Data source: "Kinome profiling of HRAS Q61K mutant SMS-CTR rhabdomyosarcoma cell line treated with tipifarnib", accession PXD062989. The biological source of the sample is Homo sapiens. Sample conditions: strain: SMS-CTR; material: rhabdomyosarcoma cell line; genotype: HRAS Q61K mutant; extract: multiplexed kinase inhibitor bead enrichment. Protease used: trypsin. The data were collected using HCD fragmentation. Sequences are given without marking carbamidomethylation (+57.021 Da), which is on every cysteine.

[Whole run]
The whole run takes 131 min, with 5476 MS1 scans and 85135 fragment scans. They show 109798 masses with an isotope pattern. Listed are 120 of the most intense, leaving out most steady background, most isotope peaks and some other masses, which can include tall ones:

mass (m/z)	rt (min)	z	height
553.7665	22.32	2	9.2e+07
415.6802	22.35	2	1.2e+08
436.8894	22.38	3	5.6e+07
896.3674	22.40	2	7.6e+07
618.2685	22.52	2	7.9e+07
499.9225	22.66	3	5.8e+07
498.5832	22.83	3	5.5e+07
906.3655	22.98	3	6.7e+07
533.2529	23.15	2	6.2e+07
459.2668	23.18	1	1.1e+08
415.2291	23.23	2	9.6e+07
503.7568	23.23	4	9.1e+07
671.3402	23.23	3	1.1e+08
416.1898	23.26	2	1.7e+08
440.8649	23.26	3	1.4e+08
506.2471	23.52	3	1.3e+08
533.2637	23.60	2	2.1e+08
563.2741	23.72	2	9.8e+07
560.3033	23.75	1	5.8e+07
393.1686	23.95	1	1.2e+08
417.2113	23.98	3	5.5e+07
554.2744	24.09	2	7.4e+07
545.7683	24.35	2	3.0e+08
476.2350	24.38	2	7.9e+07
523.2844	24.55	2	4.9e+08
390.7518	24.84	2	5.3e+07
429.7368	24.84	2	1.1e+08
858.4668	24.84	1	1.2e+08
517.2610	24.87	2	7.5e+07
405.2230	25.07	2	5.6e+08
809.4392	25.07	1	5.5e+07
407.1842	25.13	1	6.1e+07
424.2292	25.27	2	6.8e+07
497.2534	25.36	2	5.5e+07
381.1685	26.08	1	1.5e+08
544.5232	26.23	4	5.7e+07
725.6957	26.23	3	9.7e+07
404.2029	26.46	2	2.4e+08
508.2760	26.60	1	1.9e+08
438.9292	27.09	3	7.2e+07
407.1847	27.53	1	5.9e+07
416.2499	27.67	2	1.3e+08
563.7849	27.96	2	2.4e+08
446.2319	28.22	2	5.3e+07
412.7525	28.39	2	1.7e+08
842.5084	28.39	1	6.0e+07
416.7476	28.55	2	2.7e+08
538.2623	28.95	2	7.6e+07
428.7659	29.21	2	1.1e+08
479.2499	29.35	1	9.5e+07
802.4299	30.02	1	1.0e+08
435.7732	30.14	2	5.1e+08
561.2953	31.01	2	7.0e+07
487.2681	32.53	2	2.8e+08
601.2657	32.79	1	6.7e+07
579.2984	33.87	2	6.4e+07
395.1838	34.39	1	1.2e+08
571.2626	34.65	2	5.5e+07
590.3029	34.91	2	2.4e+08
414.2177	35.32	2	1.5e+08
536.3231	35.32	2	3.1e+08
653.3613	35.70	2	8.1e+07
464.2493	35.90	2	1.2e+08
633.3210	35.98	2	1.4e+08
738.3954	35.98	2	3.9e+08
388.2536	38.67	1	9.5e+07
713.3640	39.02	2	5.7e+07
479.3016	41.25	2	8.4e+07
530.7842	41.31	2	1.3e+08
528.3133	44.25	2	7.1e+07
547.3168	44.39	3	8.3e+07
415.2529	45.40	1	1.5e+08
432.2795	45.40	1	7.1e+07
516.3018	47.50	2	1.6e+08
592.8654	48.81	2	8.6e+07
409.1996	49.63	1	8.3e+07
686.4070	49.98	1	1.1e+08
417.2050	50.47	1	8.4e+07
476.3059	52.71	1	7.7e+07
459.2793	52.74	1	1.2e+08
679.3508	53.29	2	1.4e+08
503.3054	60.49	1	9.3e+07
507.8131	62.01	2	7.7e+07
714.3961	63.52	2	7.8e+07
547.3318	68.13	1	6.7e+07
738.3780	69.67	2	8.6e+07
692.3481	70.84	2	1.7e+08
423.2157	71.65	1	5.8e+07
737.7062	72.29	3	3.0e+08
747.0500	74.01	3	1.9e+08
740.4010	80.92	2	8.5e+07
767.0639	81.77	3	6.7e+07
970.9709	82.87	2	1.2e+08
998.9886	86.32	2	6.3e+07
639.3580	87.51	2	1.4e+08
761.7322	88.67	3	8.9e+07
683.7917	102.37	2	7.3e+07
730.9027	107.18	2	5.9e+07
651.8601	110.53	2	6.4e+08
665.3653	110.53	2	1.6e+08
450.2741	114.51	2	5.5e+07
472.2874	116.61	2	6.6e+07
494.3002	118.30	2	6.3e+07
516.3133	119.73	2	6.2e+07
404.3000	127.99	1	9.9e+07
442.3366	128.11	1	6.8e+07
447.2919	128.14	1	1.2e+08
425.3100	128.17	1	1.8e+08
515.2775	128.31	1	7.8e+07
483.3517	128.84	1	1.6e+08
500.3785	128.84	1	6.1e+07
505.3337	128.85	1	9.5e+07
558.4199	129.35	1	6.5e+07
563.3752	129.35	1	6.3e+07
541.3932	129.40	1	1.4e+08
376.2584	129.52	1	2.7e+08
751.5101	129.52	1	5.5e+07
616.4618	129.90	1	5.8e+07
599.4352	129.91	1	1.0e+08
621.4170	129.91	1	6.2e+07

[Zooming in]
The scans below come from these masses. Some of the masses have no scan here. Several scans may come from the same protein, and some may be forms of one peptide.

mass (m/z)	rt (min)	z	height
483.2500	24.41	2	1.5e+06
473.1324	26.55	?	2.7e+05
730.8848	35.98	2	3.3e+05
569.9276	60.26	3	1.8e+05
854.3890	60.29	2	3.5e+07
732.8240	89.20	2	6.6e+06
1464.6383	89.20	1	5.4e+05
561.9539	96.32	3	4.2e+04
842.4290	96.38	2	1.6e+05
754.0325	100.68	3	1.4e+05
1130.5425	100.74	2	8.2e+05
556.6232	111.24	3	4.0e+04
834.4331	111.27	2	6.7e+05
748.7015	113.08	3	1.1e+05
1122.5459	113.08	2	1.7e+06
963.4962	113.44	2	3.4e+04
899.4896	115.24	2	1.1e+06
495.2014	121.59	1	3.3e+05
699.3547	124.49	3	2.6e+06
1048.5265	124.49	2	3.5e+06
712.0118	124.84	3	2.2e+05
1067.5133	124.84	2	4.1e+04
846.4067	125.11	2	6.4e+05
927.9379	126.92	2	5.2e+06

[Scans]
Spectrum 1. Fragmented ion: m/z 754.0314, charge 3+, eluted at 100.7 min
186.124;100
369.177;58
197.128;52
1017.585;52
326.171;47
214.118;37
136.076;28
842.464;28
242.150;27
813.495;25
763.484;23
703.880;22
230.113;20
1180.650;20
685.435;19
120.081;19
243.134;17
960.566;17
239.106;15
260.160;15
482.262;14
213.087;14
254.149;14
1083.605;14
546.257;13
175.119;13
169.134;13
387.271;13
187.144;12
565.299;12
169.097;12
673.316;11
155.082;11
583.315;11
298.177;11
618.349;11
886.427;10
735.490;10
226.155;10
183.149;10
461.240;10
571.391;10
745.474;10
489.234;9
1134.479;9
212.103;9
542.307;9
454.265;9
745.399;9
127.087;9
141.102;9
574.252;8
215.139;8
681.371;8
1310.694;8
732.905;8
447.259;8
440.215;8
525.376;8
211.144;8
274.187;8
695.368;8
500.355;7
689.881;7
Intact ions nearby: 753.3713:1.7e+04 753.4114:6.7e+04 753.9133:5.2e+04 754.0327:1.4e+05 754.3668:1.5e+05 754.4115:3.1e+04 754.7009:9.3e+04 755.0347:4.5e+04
Rank 1: NVSTGDVNVEM(ox)NAAPGVDLTQL (0.90)
Fragment assignments: {"y2": 260.160, "y8": 842.464, "b2": 214.118, "b6": 574.252, "b7": 673.316, "b9": 886.427, "y2-H2O": 242.150, "y2-NH3": 243.134, "a2": 186.124, "a6": 546.257, "int PGV": 254.149, "int PGVD": 369.177, "int PGVDL": 482.262}

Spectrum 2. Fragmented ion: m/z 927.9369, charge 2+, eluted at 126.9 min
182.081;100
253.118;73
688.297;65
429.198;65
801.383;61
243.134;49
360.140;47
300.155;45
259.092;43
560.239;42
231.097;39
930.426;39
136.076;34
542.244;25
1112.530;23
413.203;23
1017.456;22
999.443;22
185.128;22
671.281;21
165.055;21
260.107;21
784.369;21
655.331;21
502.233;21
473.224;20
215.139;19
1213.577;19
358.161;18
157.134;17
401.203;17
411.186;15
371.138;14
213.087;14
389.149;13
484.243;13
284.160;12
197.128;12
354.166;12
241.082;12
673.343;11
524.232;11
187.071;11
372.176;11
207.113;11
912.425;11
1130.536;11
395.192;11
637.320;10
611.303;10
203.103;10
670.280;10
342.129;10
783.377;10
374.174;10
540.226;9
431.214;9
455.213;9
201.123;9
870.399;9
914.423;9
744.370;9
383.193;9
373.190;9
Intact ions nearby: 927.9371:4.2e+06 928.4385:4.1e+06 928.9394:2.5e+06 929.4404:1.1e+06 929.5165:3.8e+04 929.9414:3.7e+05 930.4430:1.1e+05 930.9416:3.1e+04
Rank 1: ADLEMQIESLTEELAY (0.99)
Fragment assignments: {"y1": 182.081, "y2": 253.118, "b2": 187.071, "b3": 300.155, "b4": 429.198, "b5": 560.239, "b6": 688.297, "b7": 801.383, "b8": 930.426, "b9": 1017.456, "b10": 1130.536, "b4-H2O": 411.186, "b6-H2O": 670.280, "b7-H2O": 783.377, "b9-H2O": 999.443, "b10-H2O": 1112.530, "b11-H2O": 1213.577, "a4": 401.203, "int LA-CO": 157.134, "int LA": 185.128, "int LT-H2O": 197.128, "int SL": 201.123, "int TE-CO": 203.103, "int TE-H2O": 213.087, "int LT": 215.139, "int TE": 231.097, "int EE-H2O": 241.082, "int LE": 243.134, "int EE": 259.092, "int MQ": 260.107, "int TEE-H2O": 342.129, "int EEL-H2O": 354.166, "int DLE": 358.161, "int TEE": 360.140, "int EMQ-H2O": 371.138, "int EEL": 372.176, "int MQI": 373.190, "int LEM": 374.174, "int EMQ": 389.149, "int ESLT": 431.214, "int LTEE": 473.224, "int LEMQ": 502.233, "Imm-Y": 136.076}

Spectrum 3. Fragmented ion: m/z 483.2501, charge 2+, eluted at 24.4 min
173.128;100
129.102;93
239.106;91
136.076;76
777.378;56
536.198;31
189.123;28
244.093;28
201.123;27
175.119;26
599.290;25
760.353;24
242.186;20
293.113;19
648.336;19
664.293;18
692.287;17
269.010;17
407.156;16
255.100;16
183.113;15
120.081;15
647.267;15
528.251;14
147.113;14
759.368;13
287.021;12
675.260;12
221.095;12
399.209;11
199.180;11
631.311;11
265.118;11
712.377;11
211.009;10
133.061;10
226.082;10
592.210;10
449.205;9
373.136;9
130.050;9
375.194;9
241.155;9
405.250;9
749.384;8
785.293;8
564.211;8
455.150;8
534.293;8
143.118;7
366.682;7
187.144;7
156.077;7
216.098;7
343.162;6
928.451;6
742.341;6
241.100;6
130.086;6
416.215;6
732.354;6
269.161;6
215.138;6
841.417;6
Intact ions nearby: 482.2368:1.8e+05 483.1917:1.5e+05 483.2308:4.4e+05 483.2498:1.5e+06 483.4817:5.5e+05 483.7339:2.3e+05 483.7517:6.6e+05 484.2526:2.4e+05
Rank 1: LKYENEVA (0.95)
Fragment assignments: {"y2": 189.123, "b2": 242.186, "b3": 405.250, "b4": 534.293, "b5": 648.336, "b6": 777.378, "b5-NH3": 631.311, "b6-H2O": 759.368, "b6-NH3": 760.353, "a6": 749.384, "int NEV": 343.162, "int ENE": 373.136, "int YEN": 407.156, "int YENE": 536.198, "Imm-Y": 136.076}

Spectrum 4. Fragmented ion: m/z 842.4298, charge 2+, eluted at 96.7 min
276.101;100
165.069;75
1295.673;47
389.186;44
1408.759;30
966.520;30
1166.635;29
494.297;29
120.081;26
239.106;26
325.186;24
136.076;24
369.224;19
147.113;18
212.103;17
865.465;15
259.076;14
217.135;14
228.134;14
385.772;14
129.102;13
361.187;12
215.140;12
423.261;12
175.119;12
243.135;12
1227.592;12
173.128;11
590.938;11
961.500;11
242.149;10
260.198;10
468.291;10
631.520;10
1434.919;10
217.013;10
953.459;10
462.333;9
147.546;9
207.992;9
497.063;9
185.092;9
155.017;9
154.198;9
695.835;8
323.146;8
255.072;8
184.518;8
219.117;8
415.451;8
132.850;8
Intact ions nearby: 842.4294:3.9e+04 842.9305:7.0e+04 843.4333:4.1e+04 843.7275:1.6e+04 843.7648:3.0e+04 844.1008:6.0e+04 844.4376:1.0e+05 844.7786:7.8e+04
Rank 1: M(ox)QIESLTEELAYLK (0.99)
Fragment assignments: {"y1": 147.113, "y2": 260.198, "y3": 423.261, "y4": 494.297, "y7": 865.465, "y8": 966.520, "y10": 1166.635, "y11": 1295.673, "y12": 1408.759, "b2": 276.101, "b3": 389.186, "y1-H2O": 129.102, "b2-CH4SO": 212.103, "b2-NH3": 259.076, "b3-CH4SO": 325.186, "a3": 361.187, "int LT": 215.140, "int QI": 242.149, "int IE": 243.135, "Imm-Y": 136.076}

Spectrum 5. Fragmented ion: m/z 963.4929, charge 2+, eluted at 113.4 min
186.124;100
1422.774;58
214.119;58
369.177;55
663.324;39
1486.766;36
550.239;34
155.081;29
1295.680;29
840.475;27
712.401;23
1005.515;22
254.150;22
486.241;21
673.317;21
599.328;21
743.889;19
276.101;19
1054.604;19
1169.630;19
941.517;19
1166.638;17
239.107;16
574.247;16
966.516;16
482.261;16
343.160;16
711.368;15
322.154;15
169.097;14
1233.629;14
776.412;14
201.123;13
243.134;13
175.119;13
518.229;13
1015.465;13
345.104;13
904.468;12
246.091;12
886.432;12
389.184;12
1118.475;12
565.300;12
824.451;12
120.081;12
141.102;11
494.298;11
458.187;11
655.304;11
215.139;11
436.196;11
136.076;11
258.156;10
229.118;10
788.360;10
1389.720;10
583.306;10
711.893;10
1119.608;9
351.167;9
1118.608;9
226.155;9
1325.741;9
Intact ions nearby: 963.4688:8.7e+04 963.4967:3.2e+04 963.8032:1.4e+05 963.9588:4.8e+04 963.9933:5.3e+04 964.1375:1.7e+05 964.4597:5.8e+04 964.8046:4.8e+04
Compared with scan 4, the neutral mass is about 242.13 Da heavier. The peaks in common include that scan's y4, y8, y10 and y11. Shifted by that mass: that scan's b2 to 518.229 (b4 here).
Rank 1: LEM(ox)QIESLTEELAYLK (0.80)
Fragment assignments: {"y4": 494.298, "y8": 966.516, "y10": 1166.638, "y11": 1295.680, "b2": 243.134, "b4": 518.229, "a2": 215.139, "Imm-Y": 136.076}

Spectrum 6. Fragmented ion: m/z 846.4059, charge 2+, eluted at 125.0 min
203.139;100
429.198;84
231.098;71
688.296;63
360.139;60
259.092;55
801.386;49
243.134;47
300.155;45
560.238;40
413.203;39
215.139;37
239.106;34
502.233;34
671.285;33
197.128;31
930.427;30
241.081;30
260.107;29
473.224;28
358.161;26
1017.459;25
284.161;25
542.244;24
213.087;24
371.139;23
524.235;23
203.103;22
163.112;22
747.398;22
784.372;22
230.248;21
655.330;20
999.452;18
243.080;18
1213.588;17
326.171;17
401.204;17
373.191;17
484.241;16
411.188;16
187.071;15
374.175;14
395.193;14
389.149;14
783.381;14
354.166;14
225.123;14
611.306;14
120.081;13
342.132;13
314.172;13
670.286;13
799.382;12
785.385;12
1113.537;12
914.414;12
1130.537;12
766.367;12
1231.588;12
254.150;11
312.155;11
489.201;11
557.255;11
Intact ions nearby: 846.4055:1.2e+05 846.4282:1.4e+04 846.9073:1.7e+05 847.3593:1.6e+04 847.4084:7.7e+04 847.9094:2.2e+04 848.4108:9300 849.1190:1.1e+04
Compared with scan 2, the neutral mass is about 163.06 Da lighter. The peaks in common include that scan's b3, b4, b5, b6, b7, b8, b9 and b10.
Rank 1: ADLEMQIESLTEELA (0.99)
Fragment assignments: {"y2": 203.139, "b2": 187.071, "b3": 300.155, "b4": 429.198, "b5": 560.238, "b6": 688.296, "b7": 801.386, "b8": 930.427, "b9": 1017.459, "b10": 1130.537, "b11": 1231.588, "y3-H2O": 314.172, "b4-H2O": 411.188, "b6-H2O": 670.286, "b9-H2O": 999.452, "b11-H2O": 1213.588, "a4": 401.204, "int TEE-H2O": 342.132, "int DLE": 358.161, "int TEE": 360.139, "int EMQ-H2O": 371.139, "int MQI": 373.191, "int LEM": 374.175, "int EMQ": 389.149, "int LTEE": 473.224, "int DLEM": 489.201, "int LEMQ": 502.233}

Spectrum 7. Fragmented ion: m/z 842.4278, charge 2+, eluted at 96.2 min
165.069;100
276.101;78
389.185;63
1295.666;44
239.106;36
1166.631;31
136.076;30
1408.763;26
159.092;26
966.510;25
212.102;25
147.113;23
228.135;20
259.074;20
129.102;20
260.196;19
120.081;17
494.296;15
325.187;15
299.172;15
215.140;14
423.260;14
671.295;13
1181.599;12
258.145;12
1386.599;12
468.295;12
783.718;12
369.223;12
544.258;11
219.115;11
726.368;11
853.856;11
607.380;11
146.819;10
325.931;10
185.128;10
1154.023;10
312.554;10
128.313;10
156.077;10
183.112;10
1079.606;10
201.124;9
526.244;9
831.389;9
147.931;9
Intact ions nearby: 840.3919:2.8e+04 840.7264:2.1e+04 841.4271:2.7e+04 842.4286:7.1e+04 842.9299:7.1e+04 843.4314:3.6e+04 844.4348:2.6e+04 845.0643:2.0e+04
The same precursor as scan 4. Shared peaks include scan 4's y1, y2, y3, y4, y8, y10, y11 and y12.
Rank 1: M(ox)QIESLTEELAYLK (0.99)
Fragment assignments: {"y1": 147.113, "y2": 260.196, "y3": 423.260, "y4": 494.296, "y5": 607.380, "y8": 966.510, "y9": 1079.606, "y10": 1166.631, "y11": 1295.666, "y12": 1408.763, "b2": 276.101, "b3": 389.185, "y1-H2O": 129.102, "b2-CH4SO": 212.102, "b2-NH3": 259.074, "b3-CH4SO": 325.187, "int SL-H2O": 183.112, "int LA": 185.128, "int SL": 201.124, "int LT": 215.140, "Imm-Y": 136.076}

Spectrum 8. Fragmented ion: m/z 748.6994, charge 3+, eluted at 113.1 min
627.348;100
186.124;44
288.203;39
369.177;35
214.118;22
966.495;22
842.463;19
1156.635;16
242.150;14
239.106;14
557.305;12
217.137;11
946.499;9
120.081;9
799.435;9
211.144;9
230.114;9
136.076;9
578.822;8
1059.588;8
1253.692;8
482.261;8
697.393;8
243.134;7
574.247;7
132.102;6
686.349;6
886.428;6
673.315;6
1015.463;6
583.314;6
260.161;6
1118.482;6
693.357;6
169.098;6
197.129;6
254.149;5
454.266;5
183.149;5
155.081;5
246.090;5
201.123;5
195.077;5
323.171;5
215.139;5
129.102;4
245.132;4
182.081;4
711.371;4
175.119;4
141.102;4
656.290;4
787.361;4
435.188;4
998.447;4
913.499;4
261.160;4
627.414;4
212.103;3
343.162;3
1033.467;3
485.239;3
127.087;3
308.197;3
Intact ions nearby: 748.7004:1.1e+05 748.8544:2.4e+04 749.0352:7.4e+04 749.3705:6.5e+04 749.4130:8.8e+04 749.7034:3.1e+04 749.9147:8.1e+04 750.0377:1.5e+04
Compared with scan 1, the neutral mass is about 16.00 Da lighter. The peaks in common include scan 1's b2, b6, b7, b9, y2 and y8.
Rank 1: NVSTGDVNVEMNAAPGVDLTQL (0.90)
Fragment assignments: {"y1": 132.102, "y2": 260.161, "y8": 842.463, "y9": 913.499, "b2": 214.118, "b6": 574.247, "b7": 673.315, "b8": 787.361, "b9": 886.428, "b10": 1015.463, "y2-H2O": 242.150, "y2-NH3": 243.134, "b7-NH3": 656.290, "b10-NH3": 998.447, "a2": 186.124, "int PGV": 254.149, "int NVE": 343.162, "int PGVD": 369.177, "int PGVDL": 482.261}

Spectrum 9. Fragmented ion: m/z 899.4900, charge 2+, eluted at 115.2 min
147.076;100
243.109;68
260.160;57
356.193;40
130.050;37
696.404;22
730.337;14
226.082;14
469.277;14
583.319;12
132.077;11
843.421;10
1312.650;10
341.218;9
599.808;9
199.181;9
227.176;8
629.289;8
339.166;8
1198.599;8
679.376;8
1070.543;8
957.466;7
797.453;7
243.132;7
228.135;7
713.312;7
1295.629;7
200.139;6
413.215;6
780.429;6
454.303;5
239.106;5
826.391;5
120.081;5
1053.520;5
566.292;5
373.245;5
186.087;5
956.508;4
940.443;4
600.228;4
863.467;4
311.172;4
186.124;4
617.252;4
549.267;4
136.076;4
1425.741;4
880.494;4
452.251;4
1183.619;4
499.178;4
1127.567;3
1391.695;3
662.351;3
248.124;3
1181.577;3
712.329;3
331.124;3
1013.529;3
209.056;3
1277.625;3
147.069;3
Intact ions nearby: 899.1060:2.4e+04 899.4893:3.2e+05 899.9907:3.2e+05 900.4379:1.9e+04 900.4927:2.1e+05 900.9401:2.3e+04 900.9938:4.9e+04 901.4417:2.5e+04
Rank 1: NQILNLTTDNANILLQ (0.99)
Fragment assignments: {"y1": 147.076, "y2": 260.160, "y3": 373.245, "b2": 243.109, "b3": 356.193, "b4": 469.277, "b5": 583.319, "b6": 696.404, "b7": 797.453, "b9": 1013.529, "b10": 1127.567, "b11": 1198.599, "b12": 1312.650, "b13": 1425.741, "y1-NH3": 130.050, "y2-NH3": 243.132, "b2-NH3": 226.082, "b3-NH3": 339.166, "b4-NH3": 452.251, "b5-NH3": 566.292, "b6-NH3": 679.376, "b7-NH3": 780.429, "b8-H2O": 880.494, "b11-NH3": 1181.577, "b12-NH3": 1295.629, "int NA": 186.087, "int IL-CO": 199.181, "int LN-CO": 200.139, "int IL": 227.176, "int LN": 228.135, "int TDN": 331.124, "int ILN": 341.218, "int NANI": 413.215, "int ILNL": 454.303}

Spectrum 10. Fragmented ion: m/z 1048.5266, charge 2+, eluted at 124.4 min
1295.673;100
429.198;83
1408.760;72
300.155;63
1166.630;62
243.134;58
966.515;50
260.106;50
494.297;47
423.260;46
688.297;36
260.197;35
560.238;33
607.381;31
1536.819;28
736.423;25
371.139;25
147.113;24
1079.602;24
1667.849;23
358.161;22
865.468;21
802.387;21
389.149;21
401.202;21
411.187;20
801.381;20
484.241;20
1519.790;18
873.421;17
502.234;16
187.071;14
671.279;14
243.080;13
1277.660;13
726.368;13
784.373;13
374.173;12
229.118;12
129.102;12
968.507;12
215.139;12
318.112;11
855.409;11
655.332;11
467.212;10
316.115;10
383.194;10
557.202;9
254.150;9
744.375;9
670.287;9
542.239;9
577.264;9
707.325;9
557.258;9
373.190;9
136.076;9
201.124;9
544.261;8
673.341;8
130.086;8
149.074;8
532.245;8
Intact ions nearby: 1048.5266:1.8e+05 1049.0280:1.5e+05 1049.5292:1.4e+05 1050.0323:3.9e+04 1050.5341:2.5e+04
Compared with scan 2, the neutral mass is about 241.18 Da heavier. Shared peaks include that scan's b2, b3, b4, b5, b6 and b7. Moved by the same mass: scan 2's y1 to 423.260 (y3 here), y2 to 494.297 (y4 here).
Rank 1: ADLEMQIESLTEELAYLK (0.99)
Fragment assignments: {"y1": 147.113, "y2": 260.197, "y3": 423.260, "y4": 494.297, "y5": 607.381, "y6": 736.423, "y7": 865.468, "y8": 966.515, "y9": 1079.602, "y10": 1166.630, "y11": 1295.673, "y12": 1408.760, "y13": 1536.819, "y14": 1667.849, "b2": 187.071, "b3": 300.155, "b4": 429.198, "b5": 560.238, "b6": 688.297, "b7": 801.381, "y1-H2O": 129.102, "y1-NH3": 130.086, "y11-H2O": 1277.660, "y13-NH3": 1519.790, "b4-H2O": 411.187, "b6-H2O": 670.287, "a4": 401.202, "a5": 532.245, "int SL": 201.124, "int LT": 215.139, "int DL": 229.118, "int LE": 243.134, "int MQ": 260.106, "int DLE": 358.161, "int EMQ-H2O": 371.139, "int MQI": 373.190, "int LEM": 374.173, "int EMQ": 389.149, "int LEMQ": 502.234, "Imm-Y": 136.076, "b7 isotope": 802.387}

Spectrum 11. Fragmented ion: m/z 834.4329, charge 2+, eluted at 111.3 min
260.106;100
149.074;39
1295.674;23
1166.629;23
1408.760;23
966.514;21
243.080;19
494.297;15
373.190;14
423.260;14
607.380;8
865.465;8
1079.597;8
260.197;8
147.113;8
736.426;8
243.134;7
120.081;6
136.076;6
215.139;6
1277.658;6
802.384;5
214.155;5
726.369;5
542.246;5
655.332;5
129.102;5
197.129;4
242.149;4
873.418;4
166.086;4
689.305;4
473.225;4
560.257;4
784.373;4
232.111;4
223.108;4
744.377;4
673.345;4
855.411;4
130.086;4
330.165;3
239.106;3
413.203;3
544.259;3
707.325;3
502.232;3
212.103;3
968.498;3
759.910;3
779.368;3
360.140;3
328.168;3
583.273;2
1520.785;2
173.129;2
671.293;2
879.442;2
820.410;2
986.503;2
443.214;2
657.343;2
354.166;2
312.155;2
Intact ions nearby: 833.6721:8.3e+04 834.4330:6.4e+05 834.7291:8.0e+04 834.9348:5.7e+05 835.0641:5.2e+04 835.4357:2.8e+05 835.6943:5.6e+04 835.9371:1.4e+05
Against scan 7, the neutral mass is about 15.99 Da lighter. The peaks in common include scan 7's y3, y4, y5, y8, y9, y10, y11 and y12. Moved by the same mass: that scan's b2 to 260.106, b3 to 373.190.
Rank 1: MQIESLTEELAYLK (0.99)
Fragment assignments: {"y1": 147.113, "y2": 260.197, "y3": 423.260, "y4": 494.297, "y5": 607.380, "y6": 736.426, "y7": 865.465, "y8": 966.514, "y9": 1079.597, "y10": 1166.629, "y11": 1295.674, "y12": 1408.760, "b2": 260.106, "b3": 373.190, "b4": 502.232, "y1-H2O": 129.102, "y1-NH3": 130.086, "y11-H2O": 1277.658, "y13-H2O 2+": 759.910, "b2-NH3": 243.080, "a2": 232.111, "int LT-H2O": 197.129, "int QI-CO": 214.155, "int LT": 215.139, "int QI": 242.149, "int IE": 243.134, "int IES-H2O": 312.155, "int IES": 330.165, "int TEE": 360.140, "int EELA": 443.214, "int LTEE": 473.225, "Imm-Y": 136.076}

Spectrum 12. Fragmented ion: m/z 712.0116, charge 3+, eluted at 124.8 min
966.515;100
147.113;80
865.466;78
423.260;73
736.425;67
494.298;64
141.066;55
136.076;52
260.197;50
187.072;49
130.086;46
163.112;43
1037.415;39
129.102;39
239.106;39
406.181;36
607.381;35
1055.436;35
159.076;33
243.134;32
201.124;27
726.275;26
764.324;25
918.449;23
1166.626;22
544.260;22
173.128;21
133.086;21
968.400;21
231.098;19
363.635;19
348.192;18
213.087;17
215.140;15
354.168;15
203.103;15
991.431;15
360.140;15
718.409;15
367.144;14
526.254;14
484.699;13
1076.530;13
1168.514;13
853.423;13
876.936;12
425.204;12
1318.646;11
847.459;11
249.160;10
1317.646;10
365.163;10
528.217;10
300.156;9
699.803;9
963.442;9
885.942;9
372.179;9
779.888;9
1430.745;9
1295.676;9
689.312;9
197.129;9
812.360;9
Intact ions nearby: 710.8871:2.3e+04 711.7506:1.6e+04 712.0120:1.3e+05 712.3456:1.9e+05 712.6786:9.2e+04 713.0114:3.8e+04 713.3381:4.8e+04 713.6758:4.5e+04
Compared with scan 10, this peptide measures about 37.97 Da heavier. Shared peaks include scan 10's y2, y3, y4, y5, y6, y7, y8 and y10.
Rank 1: ADLEM(ox)QIESLTEELAYLK, carrying a sodium ion in place of a proton (+21.982 Da) at an undetermined site (0.90)
Fragment assignments: {"y1": 147.113, "y2": 260.197, "y3": 423.260, "y4": 494.298, "y5": 607.381, "y6": 736.425, "y7": 865.466, "y8": 966.515, "y10": 1166.626, "y11": 1317.646, "y12": 1430.745, "y14 2+": 853.423, "b2": 187.072, "b3": 300.156, "b8": 968.400, "b9": 1055.436, "b10": 1168.514, "y1-H2O": 129.102, "y1-NH3": 130.086, "y6-H2O": 718.409, "y7-H2O": 847.459, "b9-CH4SO": 991.431, "b9-H2O": 1037.415, "a2": 159.076, "int SL-CO": 173.128, "int LT-H2O": 197.129, "int SL": 201.124, "int TE-CO": 203.103, "int TE-H2O": 213.087, "int LT": 215.140, "int TE": 231.098, "int LE": 243.134, "int LAY": 348.192, "int EEL-H2O": 354.168, "int TEE": 360.140, "int EEL": 372.179, "Imm-Y": 136.076, "y11 isotope": 1318.646}

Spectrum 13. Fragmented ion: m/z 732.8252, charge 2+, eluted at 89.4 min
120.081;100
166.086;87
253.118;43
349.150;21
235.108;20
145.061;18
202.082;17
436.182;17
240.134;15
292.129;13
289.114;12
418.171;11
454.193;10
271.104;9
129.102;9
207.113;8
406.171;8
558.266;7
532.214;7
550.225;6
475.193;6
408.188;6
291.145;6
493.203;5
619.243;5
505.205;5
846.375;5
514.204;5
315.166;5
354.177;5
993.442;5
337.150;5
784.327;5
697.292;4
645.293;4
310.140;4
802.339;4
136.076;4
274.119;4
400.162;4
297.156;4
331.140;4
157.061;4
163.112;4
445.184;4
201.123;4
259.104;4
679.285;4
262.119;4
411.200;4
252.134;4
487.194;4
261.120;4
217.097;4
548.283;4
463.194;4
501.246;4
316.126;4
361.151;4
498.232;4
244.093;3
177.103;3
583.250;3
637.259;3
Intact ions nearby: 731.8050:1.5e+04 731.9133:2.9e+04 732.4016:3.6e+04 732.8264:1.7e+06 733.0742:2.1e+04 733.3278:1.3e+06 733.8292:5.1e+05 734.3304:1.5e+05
Rank 1: GSLGGGFSSGGFSGGSF (0.90)
Fragment assignments: {"y1": 166.086, "y2": 253.118, "y3": 310.140, "y5": 454.193, "y9": 802.339, "b2": 145.061, "b4": 315.166, "y2-H2O": 235.108, "y3-H2O": 292.129, "y4-H2O": 349.150, "y5-H2O": 436.182, "y6-H2O": 583.250, "y8-H2O": 697.292, "y9-H2O": 784.327, "b3-H2O": 240.134, "b4-H2O": 297.156, "b5-H2O": 354.177, "b6-H2O": 411.200, "b7-H2O": 558.266, "b8-H2O": 645.293, "b11-H2O": 846.375, "b12-H2O": 993.442, "int SL": 201.123, "int SGG": 202.082, "int GGF": 262.119, "int SSGG": 289.114, "Imm-F": 120.081}

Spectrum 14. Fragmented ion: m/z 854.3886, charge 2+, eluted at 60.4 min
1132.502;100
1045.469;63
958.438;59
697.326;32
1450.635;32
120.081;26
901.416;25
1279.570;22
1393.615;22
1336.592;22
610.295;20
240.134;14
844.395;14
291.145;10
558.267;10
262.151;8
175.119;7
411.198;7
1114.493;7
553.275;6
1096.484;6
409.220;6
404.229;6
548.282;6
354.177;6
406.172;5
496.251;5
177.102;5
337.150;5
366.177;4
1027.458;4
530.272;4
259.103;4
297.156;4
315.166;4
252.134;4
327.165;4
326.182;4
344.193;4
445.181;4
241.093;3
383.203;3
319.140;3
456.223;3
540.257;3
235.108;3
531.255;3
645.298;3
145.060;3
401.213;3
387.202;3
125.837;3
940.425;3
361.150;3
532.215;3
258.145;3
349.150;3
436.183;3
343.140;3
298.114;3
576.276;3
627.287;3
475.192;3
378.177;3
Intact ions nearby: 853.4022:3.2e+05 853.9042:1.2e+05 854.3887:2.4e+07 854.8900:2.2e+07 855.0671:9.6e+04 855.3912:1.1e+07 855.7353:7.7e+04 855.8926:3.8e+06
Compared with scan 13, the neutral mass is about 243.13 Da heavier. Shared peaks include that scan's b2 and b4. Moved by the same mass: scan 13's y1 to 409.220 (y3 here), y2 to 496.251 (y4 here), y3 to 553.275 (y5 here), y5 to 697.326 (y7 here), y9 to 1045.469 (y11 here).
Rank 1: GSLGGGFSSGGFSGGSFSR (0.99)
Fragment assignments: {"y1": 175.119, "y2": 262.151, "y3": 409.220, "y4": 496.251, "y5": 553.275, "y6": 610.295, "y7": 697.326, "y8": 844.395, "y9": 901.416, "y10": 958.438, "y11": 1045.469, "y12": 1132.502, "y13": 1279.570, "y14": 1336.592, "y15": 1393.615, "y16": 1450.635, "b2": 145.060, "b3": 258.145, "b4": 315.166, "b7": 576.276, "y10-H2O": 940.425, "y11-H2O": 1027.458, "y12-H2O": 1114.493, "b3-H2O": 240.134, "b4-H2O": 297.156, "b5-H2O": 354.177, "b6-H2O": 411.198, "b7-H2O": 558.267, "b8-H2O": 645.298, "a7": 548.282, "int FS": 235.108, "int GGGF": 319.140, "int GGFS": 349.150, "Imm-F": 120.081}

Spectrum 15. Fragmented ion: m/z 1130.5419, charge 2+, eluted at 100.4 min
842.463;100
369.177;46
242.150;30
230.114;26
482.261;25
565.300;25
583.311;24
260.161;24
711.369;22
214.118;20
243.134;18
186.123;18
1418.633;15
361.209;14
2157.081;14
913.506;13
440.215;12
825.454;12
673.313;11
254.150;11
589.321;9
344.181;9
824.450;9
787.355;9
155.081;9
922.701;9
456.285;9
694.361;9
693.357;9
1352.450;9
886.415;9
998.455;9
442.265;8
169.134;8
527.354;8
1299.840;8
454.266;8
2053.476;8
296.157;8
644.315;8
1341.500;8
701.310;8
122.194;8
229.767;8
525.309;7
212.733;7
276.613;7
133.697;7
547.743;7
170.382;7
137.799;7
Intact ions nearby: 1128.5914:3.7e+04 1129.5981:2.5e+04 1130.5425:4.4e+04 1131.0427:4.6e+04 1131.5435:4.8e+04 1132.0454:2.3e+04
Same neutral mass as scan 1, in a different charge state and at about the same time. The peaks in common include that scan's b2, b7, b9, y2 and y8.
Rank 1: NVSTGDVNVEM(ox)NAAPGVDLTQL (0.90)
Fragment assignments: {"y2": 260.161, "y3": 361.209, "y5": 589.321, "y8": 842.463, "y9": 913.506, "b2": 214.118, "b7": 673.313, "b8": 787.355, "b9": 886.415, "b14": 1418.633, "y2-H2O": 242.150, "y2-NH3": 243.134, "y3-NH3": 344.181, "y4-H2O": 456.285, "y8-H2O": 824.450, "b10-NH3": 998.455, "a2": 186.123, "int PG": 155.081, "int TQ": 230.114, "int PGV": 254.150, "int PGVD": 369.177, "int PGVDL": 482.261, "int PGVDLT": 583.311}

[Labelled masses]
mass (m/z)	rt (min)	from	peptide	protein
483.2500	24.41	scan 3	LKYENEVA	KRT10 (or a close relative), a contaminant
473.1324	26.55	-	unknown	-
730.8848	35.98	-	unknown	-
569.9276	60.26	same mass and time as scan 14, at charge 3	GSLGGGFSSGGFSGGSFSR	KRT10 (or a close relative), a contaminant
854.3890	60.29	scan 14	GSLGGGFSSGGFSGGSFSR	KRT10 (or a close relative), a contaminant
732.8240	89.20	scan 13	GSLGGGFSSGGFSGGSF	KRT10 (or a close relative), a contaminant
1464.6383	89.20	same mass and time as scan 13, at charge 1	GSLGGGFSSGGFSGGSF	KRT10 (or a close relative), a contaminant
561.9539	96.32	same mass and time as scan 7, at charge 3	M(ox)QIESLTEELAYLK	KRT10 (or a close relative), a contaminant
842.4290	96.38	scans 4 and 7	M(ox)QIESLTEELAYLK	KRT10 (or a close relative), a contaminant
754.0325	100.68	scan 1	NVSTGDVNVEM(ox)NAAPGVDLTQL	KRT10 (or a close relative), a contaminant
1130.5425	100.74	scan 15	NVSTGDVNVEM(ox)NAAPGVDLTQL	KRT10 (or a close relative), a contaminant
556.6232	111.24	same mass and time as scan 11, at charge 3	MQIESLTEELAYLK	KRT10 (or a close relative), a contaminant
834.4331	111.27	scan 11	MQIESLTEELAYLK	KRT10 (or a close relative), a contaminant
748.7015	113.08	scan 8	NVSTGDVNVEMNAAPGVDLTQL	KRT10 (or a close relative), a contaminant
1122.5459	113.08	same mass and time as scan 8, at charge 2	NVSTGDVNVEMNAAPGVDLTQL	KRT10 (or a close relative), a contaminant
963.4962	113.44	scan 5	LEM(ox)QIESLTEELAYLK (uncertain)	KRT10 (or a close relative), a contaminant, if the peptide is right
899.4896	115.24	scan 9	NQILNLTTDNANILLQ	KRT10 (or a close relative), a contaminant
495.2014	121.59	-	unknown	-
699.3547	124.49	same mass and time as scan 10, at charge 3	ADLEMQIESLTEELAYLK	KRT10 (or a close relative), a contaminant
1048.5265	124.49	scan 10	ADLEMQIESLTEELAYLK	KRT10 (or a close relative), a contaminant
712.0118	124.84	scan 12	ADLEM(ox)QIESLTEELAYLK + a sodium ion in place of a proton (+21.982 Da) (site open)	KRT10 (or a close relative), a contaminant
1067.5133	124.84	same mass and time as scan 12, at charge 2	ADLEM(ox)QIESLTEELAYLK + a sodium ion in place of a proton (+21.982 Da) (site open)	KRT10 (or a close relative), a contaminant
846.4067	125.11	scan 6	ADLEMQIESLTEELA	KRT10 (or a close relative), a contaminant
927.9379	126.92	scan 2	ADLEMQIESLTEELAY	KRT10 (or a close relative), a contaminant

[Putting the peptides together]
- Scans 1, 2, 3, 4, 6, 7, 8, 9, 10, 11, 12, 13, 14 and 15: 9 peptides of Keratin, type I cytoskeletal 10 (KRT10, P13645), a common contaminant. These scans cover residues 41-59, 208-223, 236-243, 267-284 and 296-317 of its 584 residues. Scan 5 may belong here too.